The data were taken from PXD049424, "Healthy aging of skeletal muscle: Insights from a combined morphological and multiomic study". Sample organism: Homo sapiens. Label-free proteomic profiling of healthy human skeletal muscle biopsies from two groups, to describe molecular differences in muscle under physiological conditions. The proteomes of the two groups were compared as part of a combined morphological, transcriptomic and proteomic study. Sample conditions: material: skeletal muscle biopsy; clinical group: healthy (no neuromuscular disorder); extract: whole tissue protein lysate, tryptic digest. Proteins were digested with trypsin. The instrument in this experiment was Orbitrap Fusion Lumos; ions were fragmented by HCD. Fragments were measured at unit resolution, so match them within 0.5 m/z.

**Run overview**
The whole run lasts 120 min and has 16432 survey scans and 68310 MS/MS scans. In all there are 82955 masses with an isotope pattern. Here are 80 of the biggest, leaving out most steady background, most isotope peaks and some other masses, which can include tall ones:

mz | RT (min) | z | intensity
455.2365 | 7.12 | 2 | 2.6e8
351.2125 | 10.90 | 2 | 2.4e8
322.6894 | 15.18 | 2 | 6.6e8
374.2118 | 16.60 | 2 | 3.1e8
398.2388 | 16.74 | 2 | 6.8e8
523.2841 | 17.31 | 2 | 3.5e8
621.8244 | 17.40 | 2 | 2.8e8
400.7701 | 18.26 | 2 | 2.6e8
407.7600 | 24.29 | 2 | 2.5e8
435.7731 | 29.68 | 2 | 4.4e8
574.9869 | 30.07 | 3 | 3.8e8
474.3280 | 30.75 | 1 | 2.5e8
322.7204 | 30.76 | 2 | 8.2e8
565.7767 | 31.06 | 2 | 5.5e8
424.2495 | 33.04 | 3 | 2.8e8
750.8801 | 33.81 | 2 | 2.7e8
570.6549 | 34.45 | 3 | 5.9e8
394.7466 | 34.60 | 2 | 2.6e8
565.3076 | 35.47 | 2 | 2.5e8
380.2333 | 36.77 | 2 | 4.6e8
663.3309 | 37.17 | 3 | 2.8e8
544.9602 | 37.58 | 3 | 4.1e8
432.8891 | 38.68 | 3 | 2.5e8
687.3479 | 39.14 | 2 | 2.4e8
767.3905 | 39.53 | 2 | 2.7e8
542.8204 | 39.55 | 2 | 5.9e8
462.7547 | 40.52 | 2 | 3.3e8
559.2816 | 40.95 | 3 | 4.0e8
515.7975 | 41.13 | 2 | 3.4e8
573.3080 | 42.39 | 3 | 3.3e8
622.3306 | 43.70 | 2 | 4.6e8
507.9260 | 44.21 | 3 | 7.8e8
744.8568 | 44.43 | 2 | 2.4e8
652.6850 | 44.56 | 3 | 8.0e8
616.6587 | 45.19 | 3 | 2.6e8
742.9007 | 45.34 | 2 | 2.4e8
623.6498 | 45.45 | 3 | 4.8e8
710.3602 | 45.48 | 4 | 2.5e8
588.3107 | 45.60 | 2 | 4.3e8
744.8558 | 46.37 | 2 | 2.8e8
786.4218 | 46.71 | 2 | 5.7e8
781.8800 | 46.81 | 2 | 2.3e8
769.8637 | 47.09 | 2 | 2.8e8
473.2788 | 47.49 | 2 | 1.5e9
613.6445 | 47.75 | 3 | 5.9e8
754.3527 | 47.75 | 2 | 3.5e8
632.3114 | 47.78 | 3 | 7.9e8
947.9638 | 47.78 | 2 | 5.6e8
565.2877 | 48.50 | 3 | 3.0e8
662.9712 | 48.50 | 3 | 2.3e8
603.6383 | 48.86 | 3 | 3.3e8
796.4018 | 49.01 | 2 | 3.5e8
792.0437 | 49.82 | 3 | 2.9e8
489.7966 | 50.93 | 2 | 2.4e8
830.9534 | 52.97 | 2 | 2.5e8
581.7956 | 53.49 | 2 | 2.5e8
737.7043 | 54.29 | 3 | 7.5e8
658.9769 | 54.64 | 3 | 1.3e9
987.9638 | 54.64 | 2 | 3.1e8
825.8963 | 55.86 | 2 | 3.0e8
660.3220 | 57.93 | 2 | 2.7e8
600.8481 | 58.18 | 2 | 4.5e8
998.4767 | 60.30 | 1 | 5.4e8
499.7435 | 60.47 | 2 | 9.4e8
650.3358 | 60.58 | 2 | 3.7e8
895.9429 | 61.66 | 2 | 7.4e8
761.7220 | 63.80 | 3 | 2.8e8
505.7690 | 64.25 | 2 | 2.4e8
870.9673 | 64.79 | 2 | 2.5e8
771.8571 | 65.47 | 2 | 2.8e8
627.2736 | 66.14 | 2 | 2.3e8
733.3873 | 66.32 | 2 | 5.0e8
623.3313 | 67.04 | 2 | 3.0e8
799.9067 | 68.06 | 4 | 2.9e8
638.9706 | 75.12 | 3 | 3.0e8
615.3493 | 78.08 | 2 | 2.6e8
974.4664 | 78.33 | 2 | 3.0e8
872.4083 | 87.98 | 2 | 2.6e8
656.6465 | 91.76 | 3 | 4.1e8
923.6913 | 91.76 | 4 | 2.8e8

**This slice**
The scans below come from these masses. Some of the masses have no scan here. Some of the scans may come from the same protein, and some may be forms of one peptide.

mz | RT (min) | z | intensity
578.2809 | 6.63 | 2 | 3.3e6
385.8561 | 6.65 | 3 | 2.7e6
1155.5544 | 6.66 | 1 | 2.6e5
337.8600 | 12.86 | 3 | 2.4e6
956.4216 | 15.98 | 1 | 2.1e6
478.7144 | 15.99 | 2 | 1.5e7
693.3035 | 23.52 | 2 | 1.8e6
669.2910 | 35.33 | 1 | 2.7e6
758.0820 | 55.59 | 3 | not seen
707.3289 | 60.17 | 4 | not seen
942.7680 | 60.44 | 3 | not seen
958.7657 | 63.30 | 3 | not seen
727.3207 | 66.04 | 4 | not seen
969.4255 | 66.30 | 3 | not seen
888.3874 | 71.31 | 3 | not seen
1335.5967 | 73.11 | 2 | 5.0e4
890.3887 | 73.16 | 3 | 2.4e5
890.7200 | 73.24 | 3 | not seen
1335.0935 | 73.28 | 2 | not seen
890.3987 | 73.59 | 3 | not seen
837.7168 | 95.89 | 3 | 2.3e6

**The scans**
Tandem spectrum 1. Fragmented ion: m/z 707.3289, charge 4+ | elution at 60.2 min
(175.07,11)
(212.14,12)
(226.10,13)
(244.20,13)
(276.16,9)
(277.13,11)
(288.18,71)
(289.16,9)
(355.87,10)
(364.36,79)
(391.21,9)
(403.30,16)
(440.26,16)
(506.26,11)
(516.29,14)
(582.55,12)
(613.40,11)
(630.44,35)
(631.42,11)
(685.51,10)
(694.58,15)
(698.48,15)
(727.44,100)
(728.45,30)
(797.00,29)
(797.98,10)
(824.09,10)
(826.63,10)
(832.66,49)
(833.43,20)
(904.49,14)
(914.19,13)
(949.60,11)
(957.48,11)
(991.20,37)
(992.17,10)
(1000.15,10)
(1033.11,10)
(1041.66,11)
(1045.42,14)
Annotated peaks: y1 +R at 175.07 | y2 +I at 288.18 | y3 +D at 403.30 | y4 +I at 516.29 | y5 +N at 630.44 | y6 +P at 727.44 | y6²⁺ at 364.36 | y24³⁺ at 904.49 | b2 +DK at 244.20 | b3 +F at 391.21 | b4 +D at 506.26 | b9 at 1045.42 | b17²⁺ at 949.60 | b18²⁺ +T at 1000.15 | y5-NH3 at 613.40 | b2-H2O at 226.10 | b18-H2O²⁺ at 991.20 | b19-H2O²⁺ at 1041.66 | y5 M+1 at 631.42 | y6 M+1 at 728.45
Peptide call: DKFDSCSFDLEVHESTGTTPNIDIR
Confidence in the match: 0.90
Source protein: Myosin-binding protein C, slow-type (MYBPC1, Q00872)

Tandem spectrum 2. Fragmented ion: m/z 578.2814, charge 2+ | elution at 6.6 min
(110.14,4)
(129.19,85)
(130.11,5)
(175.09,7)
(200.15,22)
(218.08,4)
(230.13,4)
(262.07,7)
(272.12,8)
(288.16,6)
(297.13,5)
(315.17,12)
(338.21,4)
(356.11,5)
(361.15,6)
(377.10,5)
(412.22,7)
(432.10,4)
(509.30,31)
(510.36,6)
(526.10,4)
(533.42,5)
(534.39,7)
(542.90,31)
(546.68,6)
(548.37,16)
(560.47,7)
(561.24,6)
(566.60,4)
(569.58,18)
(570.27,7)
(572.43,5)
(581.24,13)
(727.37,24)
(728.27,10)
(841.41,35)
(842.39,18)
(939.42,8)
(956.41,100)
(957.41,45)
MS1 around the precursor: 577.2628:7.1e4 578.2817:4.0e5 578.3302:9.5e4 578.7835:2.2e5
Annotated peaks: y1 +R at 175.09 | y2 +Y at 338.21 | y4 +GN at 509.30 | y6 +FA at 727.37 | y7 +N at 841.41 | y8 +D at 956.41 | y9²⁺ +K at 542.90 | b2 +AK at 200.15 | b3 +D at 315.17 | y8-NH3 at 939.42 | b3-H2O at 297.13 | b4-NH3 at 412.22 | a5 at 548.37 | p-H2O²⁺ at 569.58 | y4 M+1 at 510.36 | y6 M+1 at 728.27 | y7 M+1 at 842.39 | y8 M+1 at 957.41
Peptide call: AKDNFAGNYR
Confidence in the match: 0.99
Source protein: Myosin-binding protein C, slow-type (MYBPC1, Q00872)

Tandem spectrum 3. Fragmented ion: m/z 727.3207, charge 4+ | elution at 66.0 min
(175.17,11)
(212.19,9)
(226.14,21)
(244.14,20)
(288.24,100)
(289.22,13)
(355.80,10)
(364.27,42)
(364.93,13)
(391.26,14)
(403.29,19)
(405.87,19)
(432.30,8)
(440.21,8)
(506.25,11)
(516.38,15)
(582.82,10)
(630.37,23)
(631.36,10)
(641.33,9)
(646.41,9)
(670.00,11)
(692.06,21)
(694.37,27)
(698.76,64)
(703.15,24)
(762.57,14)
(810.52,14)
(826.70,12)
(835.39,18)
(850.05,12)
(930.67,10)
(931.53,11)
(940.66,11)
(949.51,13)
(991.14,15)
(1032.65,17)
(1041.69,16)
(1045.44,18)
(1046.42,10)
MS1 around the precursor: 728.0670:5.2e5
Relative to scan 1, this peptide measures about 79.97 Da heavier. Recurring here: that scan's b9, b17²⁺, y1, y2, y3, y4, y5 and y6²⁺.
Annotated peaks: y1 +R at 175.17 | y2 +I at 288.24 | y3 +D at 403.29 | y4 +I at 516.38 | y5 +N at 630.37 | y6²⁺ +P at 364.27 | y16²⁺ at 931.53 | b2 +DK at 244.14 | b3 +F at 391.26 | b4 +D at 506.25 | b9 at 1045.44 | b13²⁺ at 762.57 | b17²⁺ at 949.51 | y7-H3PO4²⁺ at 405.87 | b2-H2O at 226.14 | b18-H2O²⁺ at 991.14 | b19-H3PO4²⁺ at 1041.69 | y7-H3PO4 or y14²⁺ at 810.52 | p-H3PO4⁴⁺ at 703.15 | y5 M+1 at 631.36 | b9 M+1 at 1046.42
Peptide call: DKFDSCSFDLEVHESTGTT[+79.9663]PNIDIR
Confidence in the match: 0.65
Close rivals: DKFDSCSFDLEVHES[+79.9663]TGTTPNIDIR (0.10); DKFDSCSFDLEVHESTGT[+79.9663]TPNIDIR (0.05); DKFDSCSFDLEVHEST[+79.9663]GTTPNIDIR (0.05)
These differ only in where the modification sits.
Source protein: Myosin-binding protein C, slow-type (MYBPC1, Q00872)

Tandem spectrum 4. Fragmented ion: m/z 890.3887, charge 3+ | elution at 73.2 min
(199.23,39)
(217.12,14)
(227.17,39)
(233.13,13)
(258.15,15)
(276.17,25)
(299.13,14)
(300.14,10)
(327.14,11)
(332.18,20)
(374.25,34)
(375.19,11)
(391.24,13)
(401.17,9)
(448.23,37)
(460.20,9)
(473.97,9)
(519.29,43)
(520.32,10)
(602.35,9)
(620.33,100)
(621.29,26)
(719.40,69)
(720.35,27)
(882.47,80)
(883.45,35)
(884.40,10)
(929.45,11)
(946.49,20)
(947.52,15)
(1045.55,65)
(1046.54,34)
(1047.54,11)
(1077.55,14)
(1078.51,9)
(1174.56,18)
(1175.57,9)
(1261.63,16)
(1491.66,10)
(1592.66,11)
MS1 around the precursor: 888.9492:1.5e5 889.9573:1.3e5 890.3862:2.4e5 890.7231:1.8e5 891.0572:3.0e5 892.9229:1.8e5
Annotated peaks: y2 +EK at 276.17 | y3 +D at 391.24 | y4 +G at 448.23 | y5 +A at 519.29 | y6 +T at 620.33 | y7 +V at 719.40 | y8 +Y at 882.47 | y9 +Y at 1045.55 | y10 +E at 1174.56 | y11 +S at 1261.63 | y13 +DD at 1491.66 | y14 +T at 1592.66 | b2 +IL at 227.17 | b3 +F at 374.25 | b8 at 946.49 | b8²⁺ at 473.97 | b9 +M at 1077.55 | y2-H2O at 258.15 | y6-H2O at 602.35 | b8-NH3 at 929.45 | a2 at 199.23 | b3 M+1 at 375.19 | y5 M+1 at 520.32 | y6 M+1 at 621.29 | y7 M+1 at 720.35 | y8 M+1 at 883.45 | b8 M+1 at 947.52 | y9 M+1 at 1046.54 | b9 M+1 at 1078.51 | y10 M+1 at 1175.57
Peptide call: ILFINNCQMTDDSEYYVTAGDEK
Confidence in the match: 0.90
Source protein: Myosin-binding protein C, slow-type (MYBPC1, Q00872)

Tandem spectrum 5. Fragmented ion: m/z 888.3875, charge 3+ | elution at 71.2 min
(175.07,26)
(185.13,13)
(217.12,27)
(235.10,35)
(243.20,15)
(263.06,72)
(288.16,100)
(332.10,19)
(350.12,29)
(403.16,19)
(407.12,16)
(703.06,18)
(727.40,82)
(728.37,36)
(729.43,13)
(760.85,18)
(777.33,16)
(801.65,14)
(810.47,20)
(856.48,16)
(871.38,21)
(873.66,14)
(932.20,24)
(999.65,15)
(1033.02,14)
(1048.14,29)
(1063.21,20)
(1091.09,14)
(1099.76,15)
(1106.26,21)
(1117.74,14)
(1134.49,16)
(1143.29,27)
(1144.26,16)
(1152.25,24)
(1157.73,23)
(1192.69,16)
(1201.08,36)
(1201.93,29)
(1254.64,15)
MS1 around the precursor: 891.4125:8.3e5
Relative to scan 1, the neutral mass is about 163.15 Da lighter. Shared peaks include scan 1's y1, y2, y3 and y6.
Annotated peaks: y1 +R at 175.07 | y2 +I at 288.16 | y3 +D at 403.16 | y6 +PNI at 727.40 | y11 at 1254.64 | y13²⁺ +HE at 760.85 | y19²⁺ at 1106.26 | y20²⁺ +C at 1157.73 | y21²⁺ +S at 1201.08 | b2 +FD at 263.06 | b3 +S at 350.12 | b10 at 1143.29 | y21-H3PO4²⁺ at 1152.25 | b3-H2O at 332.10 | a2 at 235.10 | y14²⁺ or y7-H3PO4 at 810.47 | y6 M+1 at 728.37 | b10 M+1 at 1144.26
Peptide call: FDSCSFDLEVHESTGTT[+79.9663]PNIDIR
Confidence in the match: 0.60
Close rivals: FDSCSFDLEVHESTGT[+79.9663]TPNIDIR (0.10); FDSCSFDLEVHEST[+79.9663]GTTPNIDIR (0.05); FDSCSFDLEVHES[+79.9663]TGTTPNIDIR (0.05)
These differ only in where the modification sits.
Source protein: Myosin-binding protein C, slow-type (MYBPC1, Q00872)

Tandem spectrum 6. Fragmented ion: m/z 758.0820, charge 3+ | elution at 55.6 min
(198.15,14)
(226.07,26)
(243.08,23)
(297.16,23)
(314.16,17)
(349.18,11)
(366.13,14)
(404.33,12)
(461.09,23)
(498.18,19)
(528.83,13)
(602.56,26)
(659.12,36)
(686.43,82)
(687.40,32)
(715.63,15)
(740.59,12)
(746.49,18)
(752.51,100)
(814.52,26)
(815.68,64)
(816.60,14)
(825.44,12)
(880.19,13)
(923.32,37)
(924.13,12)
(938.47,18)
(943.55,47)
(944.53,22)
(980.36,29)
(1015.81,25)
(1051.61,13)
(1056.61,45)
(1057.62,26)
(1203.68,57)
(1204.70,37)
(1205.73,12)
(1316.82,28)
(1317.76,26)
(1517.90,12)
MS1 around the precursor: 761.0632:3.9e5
Annotated peaks: y4 at 404.33 | y7 +PQG at 686.43 | y8 +K at 814.52 | y9 +E at 943.55 | y10 +I at 1056.61 | y10²⁺ at 528.83 | y11 +F at 1203.68 | y11²⁺ at 602.56 | y12 +L at 1316.82 | y12²⁺ at 659.12 | y13²⁺ +I at 715.63 | y15²⁺ +LS at 815.68 | y17²⁺ +SQ at 923.32 | y18²⁺ +N at 980.36 | y19²⁺ +A at 1015.81 | b2 +QN at 243.08 | b3 +A at 314.16 | b2-NH3 at 226.07 | b3-NH3 at 297.16 | b5-NH3 at 498.18 | b8-H2O at 825.44 | b9-H2O at 938.47 | b10-H2O at 1051.61 | y7 M+1 at 687.40 | y9 M+1 at 944.53 | y10 M+1 at 1057.62 | y11 M+1 at 1204.70 | y12 M+1 at 1317.76
Peptide call: QNANSQLSILFIEKPQGGTVK
Confidence in the match: 0.99
Source protein: Myosin-binding protein C, slow-type (MYBPC1, Q00872)

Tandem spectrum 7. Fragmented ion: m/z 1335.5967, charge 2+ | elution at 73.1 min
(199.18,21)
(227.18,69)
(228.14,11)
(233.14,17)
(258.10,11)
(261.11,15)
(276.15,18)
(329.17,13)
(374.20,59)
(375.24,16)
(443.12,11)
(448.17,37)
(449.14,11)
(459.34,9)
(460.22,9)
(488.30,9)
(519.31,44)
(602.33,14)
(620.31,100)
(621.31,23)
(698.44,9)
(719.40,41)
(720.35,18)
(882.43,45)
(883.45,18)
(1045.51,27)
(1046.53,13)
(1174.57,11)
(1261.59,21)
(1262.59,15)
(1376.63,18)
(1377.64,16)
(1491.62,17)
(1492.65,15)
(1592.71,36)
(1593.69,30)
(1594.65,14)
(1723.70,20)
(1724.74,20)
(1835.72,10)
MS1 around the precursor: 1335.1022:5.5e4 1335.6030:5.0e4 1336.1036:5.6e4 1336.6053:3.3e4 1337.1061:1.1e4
Annotated peaks: y2 +EK at 276.15 | y4 +GD at 448.17 | y5 +A at 519.31 | y6 +T at 620.31 | y7 +V at 719.40 | y8 +Y at 882.43 | y9 +Y at 1045.51 | y10 +E at 1174.57 | y11 +S at 1261.59 | y12 +D at 1376.63 | y13 +D at 1491.62 | y14 +T at 1592.71 | y15 +M at 1723.70 | b2 +IL at 227.18 | b3 +F at 374.20 | y2-H2O at 258.10 | y6-H2O at 602.33 | b6-NH3 at 698.44 | a2 at 199.18 | a4 at 459.34 | b3 M+1 at 375.24 | y4 M+1 at 449.14 | y6 M+1 at 621.31 | y7 M+1 at 720.35 | y8 M+1 at 883.45 | y9 M+1 at 1046.53 | y11 M+1 at 1262.59 | y12 M+1 at 1377.64 | y13 M+1 at 1492.65 | y14 M+1 at 1593.69 | y15 M+1 at 1724.74
Peptide call: ILFINNCQMTDDSEYYVTAGDEK selected as M+1
Confidence in the match: 0.85
Source protein: Myosin-binding protein C, slow-type (MYBPC1, Q00872)

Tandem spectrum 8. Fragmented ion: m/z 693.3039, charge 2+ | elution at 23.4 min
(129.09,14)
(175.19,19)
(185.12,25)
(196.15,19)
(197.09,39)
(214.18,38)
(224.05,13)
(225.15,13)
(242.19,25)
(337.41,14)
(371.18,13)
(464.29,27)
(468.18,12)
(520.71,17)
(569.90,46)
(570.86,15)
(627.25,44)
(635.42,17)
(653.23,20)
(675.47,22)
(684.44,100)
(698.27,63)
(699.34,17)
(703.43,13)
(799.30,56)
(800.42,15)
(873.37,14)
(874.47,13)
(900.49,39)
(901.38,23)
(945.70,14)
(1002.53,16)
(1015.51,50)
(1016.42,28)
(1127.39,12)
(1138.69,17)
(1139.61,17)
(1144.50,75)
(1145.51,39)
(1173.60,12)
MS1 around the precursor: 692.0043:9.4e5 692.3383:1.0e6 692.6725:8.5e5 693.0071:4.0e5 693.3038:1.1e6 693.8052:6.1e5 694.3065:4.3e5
Annotated peaks: y1 +R at 175.19 | y4 +CGE at 464.29 | y5 +Y at 627.25 | y6 +A at 698.27 | y7 +T at 799.30 | y8 +T at 900.49 | y9 +D at 1015.51 | y10 +E at 1144.50 | b2 +QL at 242.19 | b3 +E at 371.18 | y10-NH3 at 1127.39 | b2-H2O at 224.05 | b4-H2O at 468.18 | a2 at 214.18 | p-H2O²⁺ at 684.44 | y6 M+1 at 699.34 | y7 M+1 at 800.42 | y8 M+1 at 901.38 | y9 M+1 at 1016.42 | y10 M+1 at 1145.51
Peptide call: QLEDTTAYCGER
Confidence in the match: 0.90
Source protein: Myosin-binding protein C, slow-type (MYBPC1, Q00872)

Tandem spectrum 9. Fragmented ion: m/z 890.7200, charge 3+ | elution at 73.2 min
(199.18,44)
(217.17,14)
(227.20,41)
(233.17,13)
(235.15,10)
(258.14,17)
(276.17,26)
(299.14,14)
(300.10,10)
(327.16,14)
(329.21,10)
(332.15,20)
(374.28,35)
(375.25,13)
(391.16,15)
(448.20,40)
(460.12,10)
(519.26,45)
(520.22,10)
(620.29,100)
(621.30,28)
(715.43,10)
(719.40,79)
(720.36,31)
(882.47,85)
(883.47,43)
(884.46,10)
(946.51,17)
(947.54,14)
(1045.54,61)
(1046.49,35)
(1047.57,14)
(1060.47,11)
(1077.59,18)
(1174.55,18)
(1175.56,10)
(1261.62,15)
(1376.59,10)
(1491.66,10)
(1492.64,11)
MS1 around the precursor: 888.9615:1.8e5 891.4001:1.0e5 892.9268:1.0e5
Annotated peaks: y2 +EK at 276.17 | y3 +D at 391.16 | y4 +G at 448.20 | y5 +A at 519.26 | y6 +T at 620.29 | y7 +V at 719.40 | y8 +Y at 882.47 | y9 +Y at 1045.54 | y10 +E at 1174.55 | y11 +S at 1261.62 | y12 +D at 1376.59 | y13 +D at 1491.66 | b2 +IL at 227.20 | b3 +F at 374.28 | b6 +INN at 715.43 | b8 +CQ at 946.51 | b9 +M at 1077.59 | y2-H2O at 258.14 | b9-NH3 at 1060.47 | a2 at 199.18 | y5 M+1 at 520.22 | y6 M+1 at 621.30 | y7 M+1 at 720.36 | y8 M+1 at 883.47 | y9 M+1 at 1046.49 | y10 M+1 at 1175.56 | y13 M+1 at 1492.64
Peptide call: ILFINNCQMTDDSEYYVTAGDEK selected as M+1
Confidence in the match: 0.40
Close rivals: ILFINNCQ[+0.9840]MTDDSEYYVTAGDEK (0.25); ILFIN[+0.9840]NCQMTDDSEYYVTAGDEK (0.10); ILFINN[+0.9840]CQMTDDSEYYVTAGDEK (0.10)
Source protein: Myosin-binding protein C, slow-type (MYBPC1, Q00872)

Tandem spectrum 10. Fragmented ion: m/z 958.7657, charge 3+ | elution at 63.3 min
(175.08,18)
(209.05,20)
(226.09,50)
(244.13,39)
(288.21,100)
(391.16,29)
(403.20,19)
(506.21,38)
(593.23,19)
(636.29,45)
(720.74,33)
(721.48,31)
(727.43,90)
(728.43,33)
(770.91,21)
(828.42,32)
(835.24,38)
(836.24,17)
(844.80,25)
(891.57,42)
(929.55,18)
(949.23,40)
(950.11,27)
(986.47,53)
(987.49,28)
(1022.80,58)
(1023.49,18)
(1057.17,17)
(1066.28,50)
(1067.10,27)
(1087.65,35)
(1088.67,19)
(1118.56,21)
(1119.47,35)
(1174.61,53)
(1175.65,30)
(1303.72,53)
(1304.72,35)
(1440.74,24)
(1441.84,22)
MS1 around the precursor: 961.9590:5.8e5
Annotated peaks: y1 +R at 175.08 | y2 +I at 288.21 | y3 +D at 403.20 | y6 +PNI at 727.43 | y7 +T at 828.42 | y8 +T at 929.55 | y9 +G at 986.47 | y10 +T at 1087.65 | y11 +S at 1174.61 | y12 +E at 1303.72 | y13 +H at 1440.74 | y13²⁺ at 720.74 | y15²⁺ +EV at 835.24 | y16²⁺ +L at 891.57 | y17²⁺ +D at 949.23 | y18²⁺ +F at 1022.80 | y19²⁺ +S at 1066.28 | b2 +DK at 244.13 | b3 +F at 391.16 | b4 +D at 506.21 | b5 +S at 593.23 | y19-H2O²⁺ at 1057.17 | b2-H2O at 226.09 | y6 M+1 at 728.43 | y9 M+1 at 987.49 | y10 M+1 at 1088.67 | y11 M+1 at 1175.65 | y12 M+1 at 1304.72 | y13 M+1 at 1441.84
Peptide call: DKFDSC[+47.9847]SFDLEVHESTGTTPNIDIR
Confidence in the match: 0.40
Source protein: Myosin-binding protein C, slow-type (MYBPC1, Q00872), if the peptide is right

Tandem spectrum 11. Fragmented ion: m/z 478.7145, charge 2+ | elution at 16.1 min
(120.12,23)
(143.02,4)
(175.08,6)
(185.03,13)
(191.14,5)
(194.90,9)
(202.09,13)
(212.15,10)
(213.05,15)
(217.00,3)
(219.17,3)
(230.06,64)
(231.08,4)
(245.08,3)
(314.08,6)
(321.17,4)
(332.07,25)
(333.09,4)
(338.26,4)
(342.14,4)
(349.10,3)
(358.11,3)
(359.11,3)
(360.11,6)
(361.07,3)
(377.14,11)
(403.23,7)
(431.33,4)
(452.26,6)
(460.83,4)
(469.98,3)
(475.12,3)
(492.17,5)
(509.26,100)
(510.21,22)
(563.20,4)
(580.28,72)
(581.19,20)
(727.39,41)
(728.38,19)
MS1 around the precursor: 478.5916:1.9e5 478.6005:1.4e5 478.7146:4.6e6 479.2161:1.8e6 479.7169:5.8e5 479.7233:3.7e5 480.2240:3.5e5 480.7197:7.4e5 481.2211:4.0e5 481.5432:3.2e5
Relative to scan 2, the neutral mass is about 199.13 Da lighter. The peaks in common include that scan's y1, y2, y4 and y6.
Annotated peaks: y1 +R at 175.08 | y2 +Y at 338.26 | y3 +N at 452.26 | y4 +G at 509.26 | y5 +A at 580.28 | y6 +F at 727.39 | b2 +DN at 230.06 | b3 +F at 377.14 | y2-NH3 at 321.17 | y4-NH3 at 492.17 | y5-NH3 at 563.20 | b2-H2O at 212.15 | b2-NH3 at 213.05 | b3-H2O at 359.11 | b3-NH3 at 360.11 | a2 at 202.09 | a3 at 349.10 | immonium F at 120.12 | y4 M+1 at 510.21 | y5 M+1 at 581.19 | y6 M+1 at 728.38
Peptide call: DNFAGNYR
Confidence in the match: 0.99
Source protein: Myosin-binding protein C, slow-type (MYBPC1, Q00872)

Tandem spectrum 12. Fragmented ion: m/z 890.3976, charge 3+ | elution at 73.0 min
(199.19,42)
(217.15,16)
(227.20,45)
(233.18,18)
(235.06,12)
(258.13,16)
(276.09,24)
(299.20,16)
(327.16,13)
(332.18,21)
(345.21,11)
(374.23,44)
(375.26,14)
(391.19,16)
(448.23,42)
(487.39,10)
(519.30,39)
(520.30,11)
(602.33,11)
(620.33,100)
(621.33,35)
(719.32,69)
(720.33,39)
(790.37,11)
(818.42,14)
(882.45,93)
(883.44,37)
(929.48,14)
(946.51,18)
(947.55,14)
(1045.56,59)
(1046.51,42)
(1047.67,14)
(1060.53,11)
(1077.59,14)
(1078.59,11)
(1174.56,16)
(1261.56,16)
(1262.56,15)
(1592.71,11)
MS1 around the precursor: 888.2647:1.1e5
Same precursor as scan 4 and at about the same time. Shared peaks include scan 4's y5, y6, y7, y8, y9, y10, y11 and y14.
Annotated peaks: y2 +EK at 276.09 | y3 +D at 391.19 | y4 +G at 448.23 | y5 +A at 519.30 | y6 +T at 620.33 | y7 +V at 719.32 | y8 +Y at 882.45 | y9 +Y at 1045.56 | y10 +E at 1174.56 | y11 +S at 1261.56 | y14 +TDD at 1592.71 | b2 +IL at 227.20 | b3 +F at 374.23 | b4 +I at 487.39 | b7 +NNC at 818.42 | b8 +Q at 946.51 | b9 +M at 1077.59 | y2-H2O at 258.13 | y6-H2O at 602.33 | b8-NH3 at 929.48 | b9-NH3 at 1060.53 | a2 at 199.19 | a7 at 790.37 | b3 M+1 at 375.26 | y5 M+1 at 520.30 | y6 M+1 at 621.33 | y7 M+1 at 720.33 | y8 M+1 at 883.44 | b8 M+1 at 947.55 | y9 M+1 at 1046.51 | b9 M+1 at 1078.59 | y11 M+1 at 1262.56
Peptide call: ILFINNCQMTDDSEYYVTAGDEK
Confidence in the match: 0.90
Source protein: Myosin-binding protein C, slow-type (MYBPC1, Q00872)

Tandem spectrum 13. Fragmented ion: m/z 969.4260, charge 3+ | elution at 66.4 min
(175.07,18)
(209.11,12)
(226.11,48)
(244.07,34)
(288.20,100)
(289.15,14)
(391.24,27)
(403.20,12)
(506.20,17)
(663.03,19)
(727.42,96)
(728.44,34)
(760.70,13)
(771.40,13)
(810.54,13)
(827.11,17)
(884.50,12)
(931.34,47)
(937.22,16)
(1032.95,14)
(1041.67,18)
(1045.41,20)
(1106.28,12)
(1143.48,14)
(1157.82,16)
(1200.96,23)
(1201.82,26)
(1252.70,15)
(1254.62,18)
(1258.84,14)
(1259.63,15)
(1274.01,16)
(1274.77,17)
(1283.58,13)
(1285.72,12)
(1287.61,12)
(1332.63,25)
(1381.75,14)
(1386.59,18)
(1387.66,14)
Compared with scan 1, the neutral mass is about 79.97 Da heavier. Recurring here: that scan's b2, b3, b4, b9, y1, y2, y3 and y6.
Annotated peaks: y1 +R at 175.07 | y2 +I at 288.20 | y3 +D at 403.20 | y6 +PNI at 727.42 | y11 at 1254.62 | y13²⁺ +HE at 760.70 | y19²⁺ at 1106.28 | y20²⁺ +C at 1157.82 | y21²⁺ +S at 1200.96 | y22²⁺ +D at 1258.84 | b2 +DK at 244.07 | b3 +F at 391.24 | b4 +D at 506.20 | b9 at 1045.41 | b11 +LE at 1287.61 | b12 +V at 1386.59 | b14²⁺ +HE at 827.11 | b22²⁺ at 1252.70 | y12-H3PO4 at 1285.72 | y23-H3PO4²⁺ at 1283.58 | b2-H2O at 226.11 | b19-H3PO4²⁺ at 1041.67 | y14²⁺ or y7-H3PO4 at 810.54 | y16²⁺ or y24³⁺ at 931.34 | p-H3PO4³⁺ at 937.22 | y6 M+1 at 728.44 | b12 M+1 at 1387.66
Peptide call: DKFDSCSFDLEVHESTGTT[+79.9663]PNIDIR
Confidence in the match: 0.65
Close rivals: DKFDSCSFDLEVHESTGT[+79.9663]TPNIDIR (0.10); DKFDSCSFDLEVHEST[+79.9663]GTTPNIDIR (0.10); DKFDSCSFDLEVHES[+79.9663]TGTTPNIDIR (0.05)
These differ only in where the modification sits.
Source protein: Myosin-binding protein C, slow-type (MYBPC1, Q00872)

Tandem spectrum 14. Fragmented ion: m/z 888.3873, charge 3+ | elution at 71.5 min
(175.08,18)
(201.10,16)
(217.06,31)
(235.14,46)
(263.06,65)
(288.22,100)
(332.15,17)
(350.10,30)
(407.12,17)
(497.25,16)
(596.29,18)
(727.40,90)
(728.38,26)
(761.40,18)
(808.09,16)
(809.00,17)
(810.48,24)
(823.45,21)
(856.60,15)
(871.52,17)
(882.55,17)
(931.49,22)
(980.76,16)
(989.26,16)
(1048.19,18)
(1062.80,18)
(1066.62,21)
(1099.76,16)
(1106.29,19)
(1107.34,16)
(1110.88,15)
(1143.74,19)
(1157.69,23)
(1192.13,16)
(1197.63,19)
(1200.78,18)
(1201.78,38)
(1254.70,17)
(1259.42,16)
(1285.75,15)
Compared with scan 1, this peptide measures about 163.15 Da lighter. Recurring here: that scan's y1, y2 and y6.
Annotated peaks: y1 +R at 175.08 | y2 +I at 288.22 | y6 at 727.40 | y9 +GTT[+79.9663] at 1066.62 | y11 +ST at 1254.70 | y16²⁺ at 931.49 | y17²⁺ +D at 989.26 | y18²⁺ +F at 1062.80 | y19²⁺ +S at 1106.29 | y20²⁺ +C at 1157.69 | b2 +FD at 263.06 | b3 +S at 350.10 | y21-H2O²⁺ at 1192.13 | b3-H2O at 332.15 | a2 at 235.14 | y7-H3PO4 or y14²⁺ at 810.48 | y6 M+1 at 728.38
Peptide call: FDSCSFDLEVHESTGTT[+79.9663]PNIDIR
Confidence in the match: 0.70
Close rivals: FDSCSFDLEVHESTGT[+79.9663]TPNIDIR (0.10)
These differ only in where the modification sits.
Source protein: Myosin-binding protein C, slow-type (MYBPC1, Q00872)

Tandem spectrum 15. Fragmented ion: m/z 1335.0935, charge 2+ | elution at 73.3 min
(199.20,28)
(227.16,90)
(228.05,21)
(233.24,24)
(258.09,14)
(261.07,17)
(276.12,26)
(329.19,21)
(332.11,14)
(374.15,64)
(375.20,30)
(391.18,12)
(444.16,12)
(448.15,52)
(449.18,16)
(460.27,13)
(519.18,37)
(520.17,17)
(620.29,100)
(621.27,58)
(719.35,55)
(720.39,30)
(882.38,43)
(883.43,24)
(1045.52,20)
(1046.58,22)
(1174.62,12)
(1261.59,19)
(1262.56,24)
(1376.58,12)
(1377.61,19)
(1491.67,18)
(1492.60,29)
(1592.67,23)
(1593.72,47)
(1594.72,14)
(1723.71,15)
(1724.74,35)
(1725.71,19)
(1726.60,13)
The same neutral mass as scan 12, at another charge and at about the same time. The peaks in common include that scan's y5, y6, y7, y8, y9, y10, y11 and y14.
Annotated peaks: y2 +EK at 276.12 | y3 +D at 391.18 | y4 +G at 448.15 | y5 +A at 519.18 | y6 +T at 620.29 | y7 +V at 719.35 | y8 +Y at 882.38 | y9 +Y at 1045.52 | y10 +E at 1174.62 | y11 +S at 1261.59 | y12 +D at 1376.58 | y13 +D at 1491.67 | y14 +T at 1592.67 | y15 +M at 1723.71 | b2 +IL at 227.16 | b3 +F at 374.15 | y2-H2O at 258.09 | a2 at 199.20 | y4 M+1 at 449.18 | y5 M+1 at 520.17 | y7 M+1 at 720.39 | y8 M+1 at 883.43
Peptide call: ILFINNCQMTDDSEYYVTAGDEK
Confidence in the match: 0.90
Source protein: Myosin-binding protein C, slow-type (MYBPC1, Q00872)

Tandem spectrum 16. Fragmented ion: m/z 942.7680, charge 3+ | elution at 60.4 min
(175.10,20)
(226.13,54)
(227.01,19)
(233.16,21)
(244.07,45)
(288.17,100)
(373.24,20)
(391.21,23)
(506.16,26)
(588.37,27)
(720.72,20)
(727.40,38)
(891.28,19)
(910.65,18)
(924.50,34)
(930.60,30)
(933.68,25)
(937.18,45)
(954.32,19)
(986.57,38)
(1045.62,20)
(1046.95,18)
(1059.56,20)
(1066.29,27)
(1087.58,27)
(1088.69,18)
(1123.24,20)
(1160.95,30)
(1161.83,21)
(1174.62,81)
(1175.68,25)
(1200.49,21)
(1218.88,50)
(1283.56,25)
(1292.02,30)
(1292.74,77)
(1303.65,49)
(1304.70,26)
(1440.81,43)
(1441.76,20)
The same neutral mass as scan 1, at another charge and at about the same time. Recurring here: that scan's b2, b3, b4, y1, y2 and y6.
Annotated peaks: y1 +R at 175.10 | y2 +I at 288.17 | y6 at 727.40 | y9 +GTT at 986.57 | y10 +T at 1087.58 | y11 +S at 1174.62 | y12 +E at 1303.65 | y13 +H at 1440.81 | y13²⁺ at 720.72 | y16²⁺ +LEV at 891.28 | y19²⁺ +SFD at 1066.29 | y21²⁺ +SC at 1160.95 | y22²⁺ +D at 1218.88 | y23²⁺ +F at 1292.02 | b2 +DK at 244.07 | b3 +F at 391.21 | b4 +D at 506.16 | b2-H2O at 226.13 | b3-H2O at 373.24 | y23-NH3²⁺ or y23-H2O²⁺ at 1283.56 | y10 M+1 at 1088.69 | y11 M+1 at 1175.68 | y12 M+1 at 1304.70 | y13 M+1 at 1441.76
Peptide call: DKFDSCSFDLEVHESTGTTPNIDIR
Confidence in the match: 0.90
Source protein: Myosin-binding protein C, slow-type (MYBPC1, Q00872)

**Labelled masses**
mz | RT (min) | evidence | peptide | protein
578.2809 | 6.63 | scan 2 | AKDNFAGNYR | MYBPC1
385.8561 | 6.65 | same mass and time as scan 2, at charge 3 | AKDNFAGNYR | MYBPC1
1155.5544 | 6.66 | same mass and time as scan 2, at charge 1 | AKDNFAGNYR | MYBPC1
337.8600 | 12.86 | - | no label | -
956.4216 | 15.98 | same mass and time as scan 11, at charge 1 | DNFAGNYR | MYBPC1
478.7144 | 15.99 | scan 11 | DNFAGNYR | MYBPC1
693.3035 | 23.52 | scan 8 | QLEDTTAYCGER | MYBPC1
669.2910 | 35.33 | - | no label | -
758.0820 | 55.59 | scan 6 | QNANSQLSILFIEKPQGGTVK | MYBPC1
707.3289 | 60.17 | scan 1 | DKFDSCSFDLEVHESTGTTPNIDIR | MYBPC1
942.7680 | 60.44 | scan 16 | DKFDSCSFDLEVHESTGTTPNIDIR | MYBPC1
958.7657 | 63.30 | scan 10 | DKFDSC[+47.9847]SFDLEVHESTGTTPNIDIR (only a guess) | MYBPC1, if the peptide is right
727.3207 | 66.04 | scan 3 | DKFDSCSFDLEVHESTGTT[+79.9663]PNIDIR (site uncertain) | MYBPC1
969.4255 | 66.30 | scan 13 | DKFDSCSFDLEVHESTGTT[+79.9663]PNIDIR (site uncertain) | MYBPC1
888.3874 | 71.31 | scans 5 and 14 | FDSCSFDLEVHESTGTT[+79.9663]PNIDIR (site uncertain) | MYBPC1
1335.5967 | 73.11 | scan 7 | ILFINNCQMTDDSEYYVTAGDEK selected as M+1 | MYBPC1
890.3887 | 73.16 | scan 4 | ILFINNCQMTDDSEYYVTAGDEK | MYBPC1
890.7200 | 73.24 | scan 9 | ILFINNCQMTDDSEYYVTAGDEK selected as M+1 (modification uncertain) | MYBPC1
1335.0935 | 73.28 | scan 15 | ILFINNCQMTDDSEYYVTAGDEK | MYBPC1
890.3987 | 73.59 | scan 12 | ILFINNCQMTDDSEYYVTAGDEK | MYBPC1
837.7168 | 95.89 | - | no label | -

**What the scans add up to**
- Scans 1, 2, 3, 4, 5, 6, 7, 8, 9, 11, 12, 13, 14, 15 and 16: 7 peptides of Myosin-binding protein C, slow-type (MYBPC1, Q00872). These scans cover residues 50-70, 132-141, 148-172, 308-330 and 347-358 of its 1141 residues. Scan 10 may belong here too.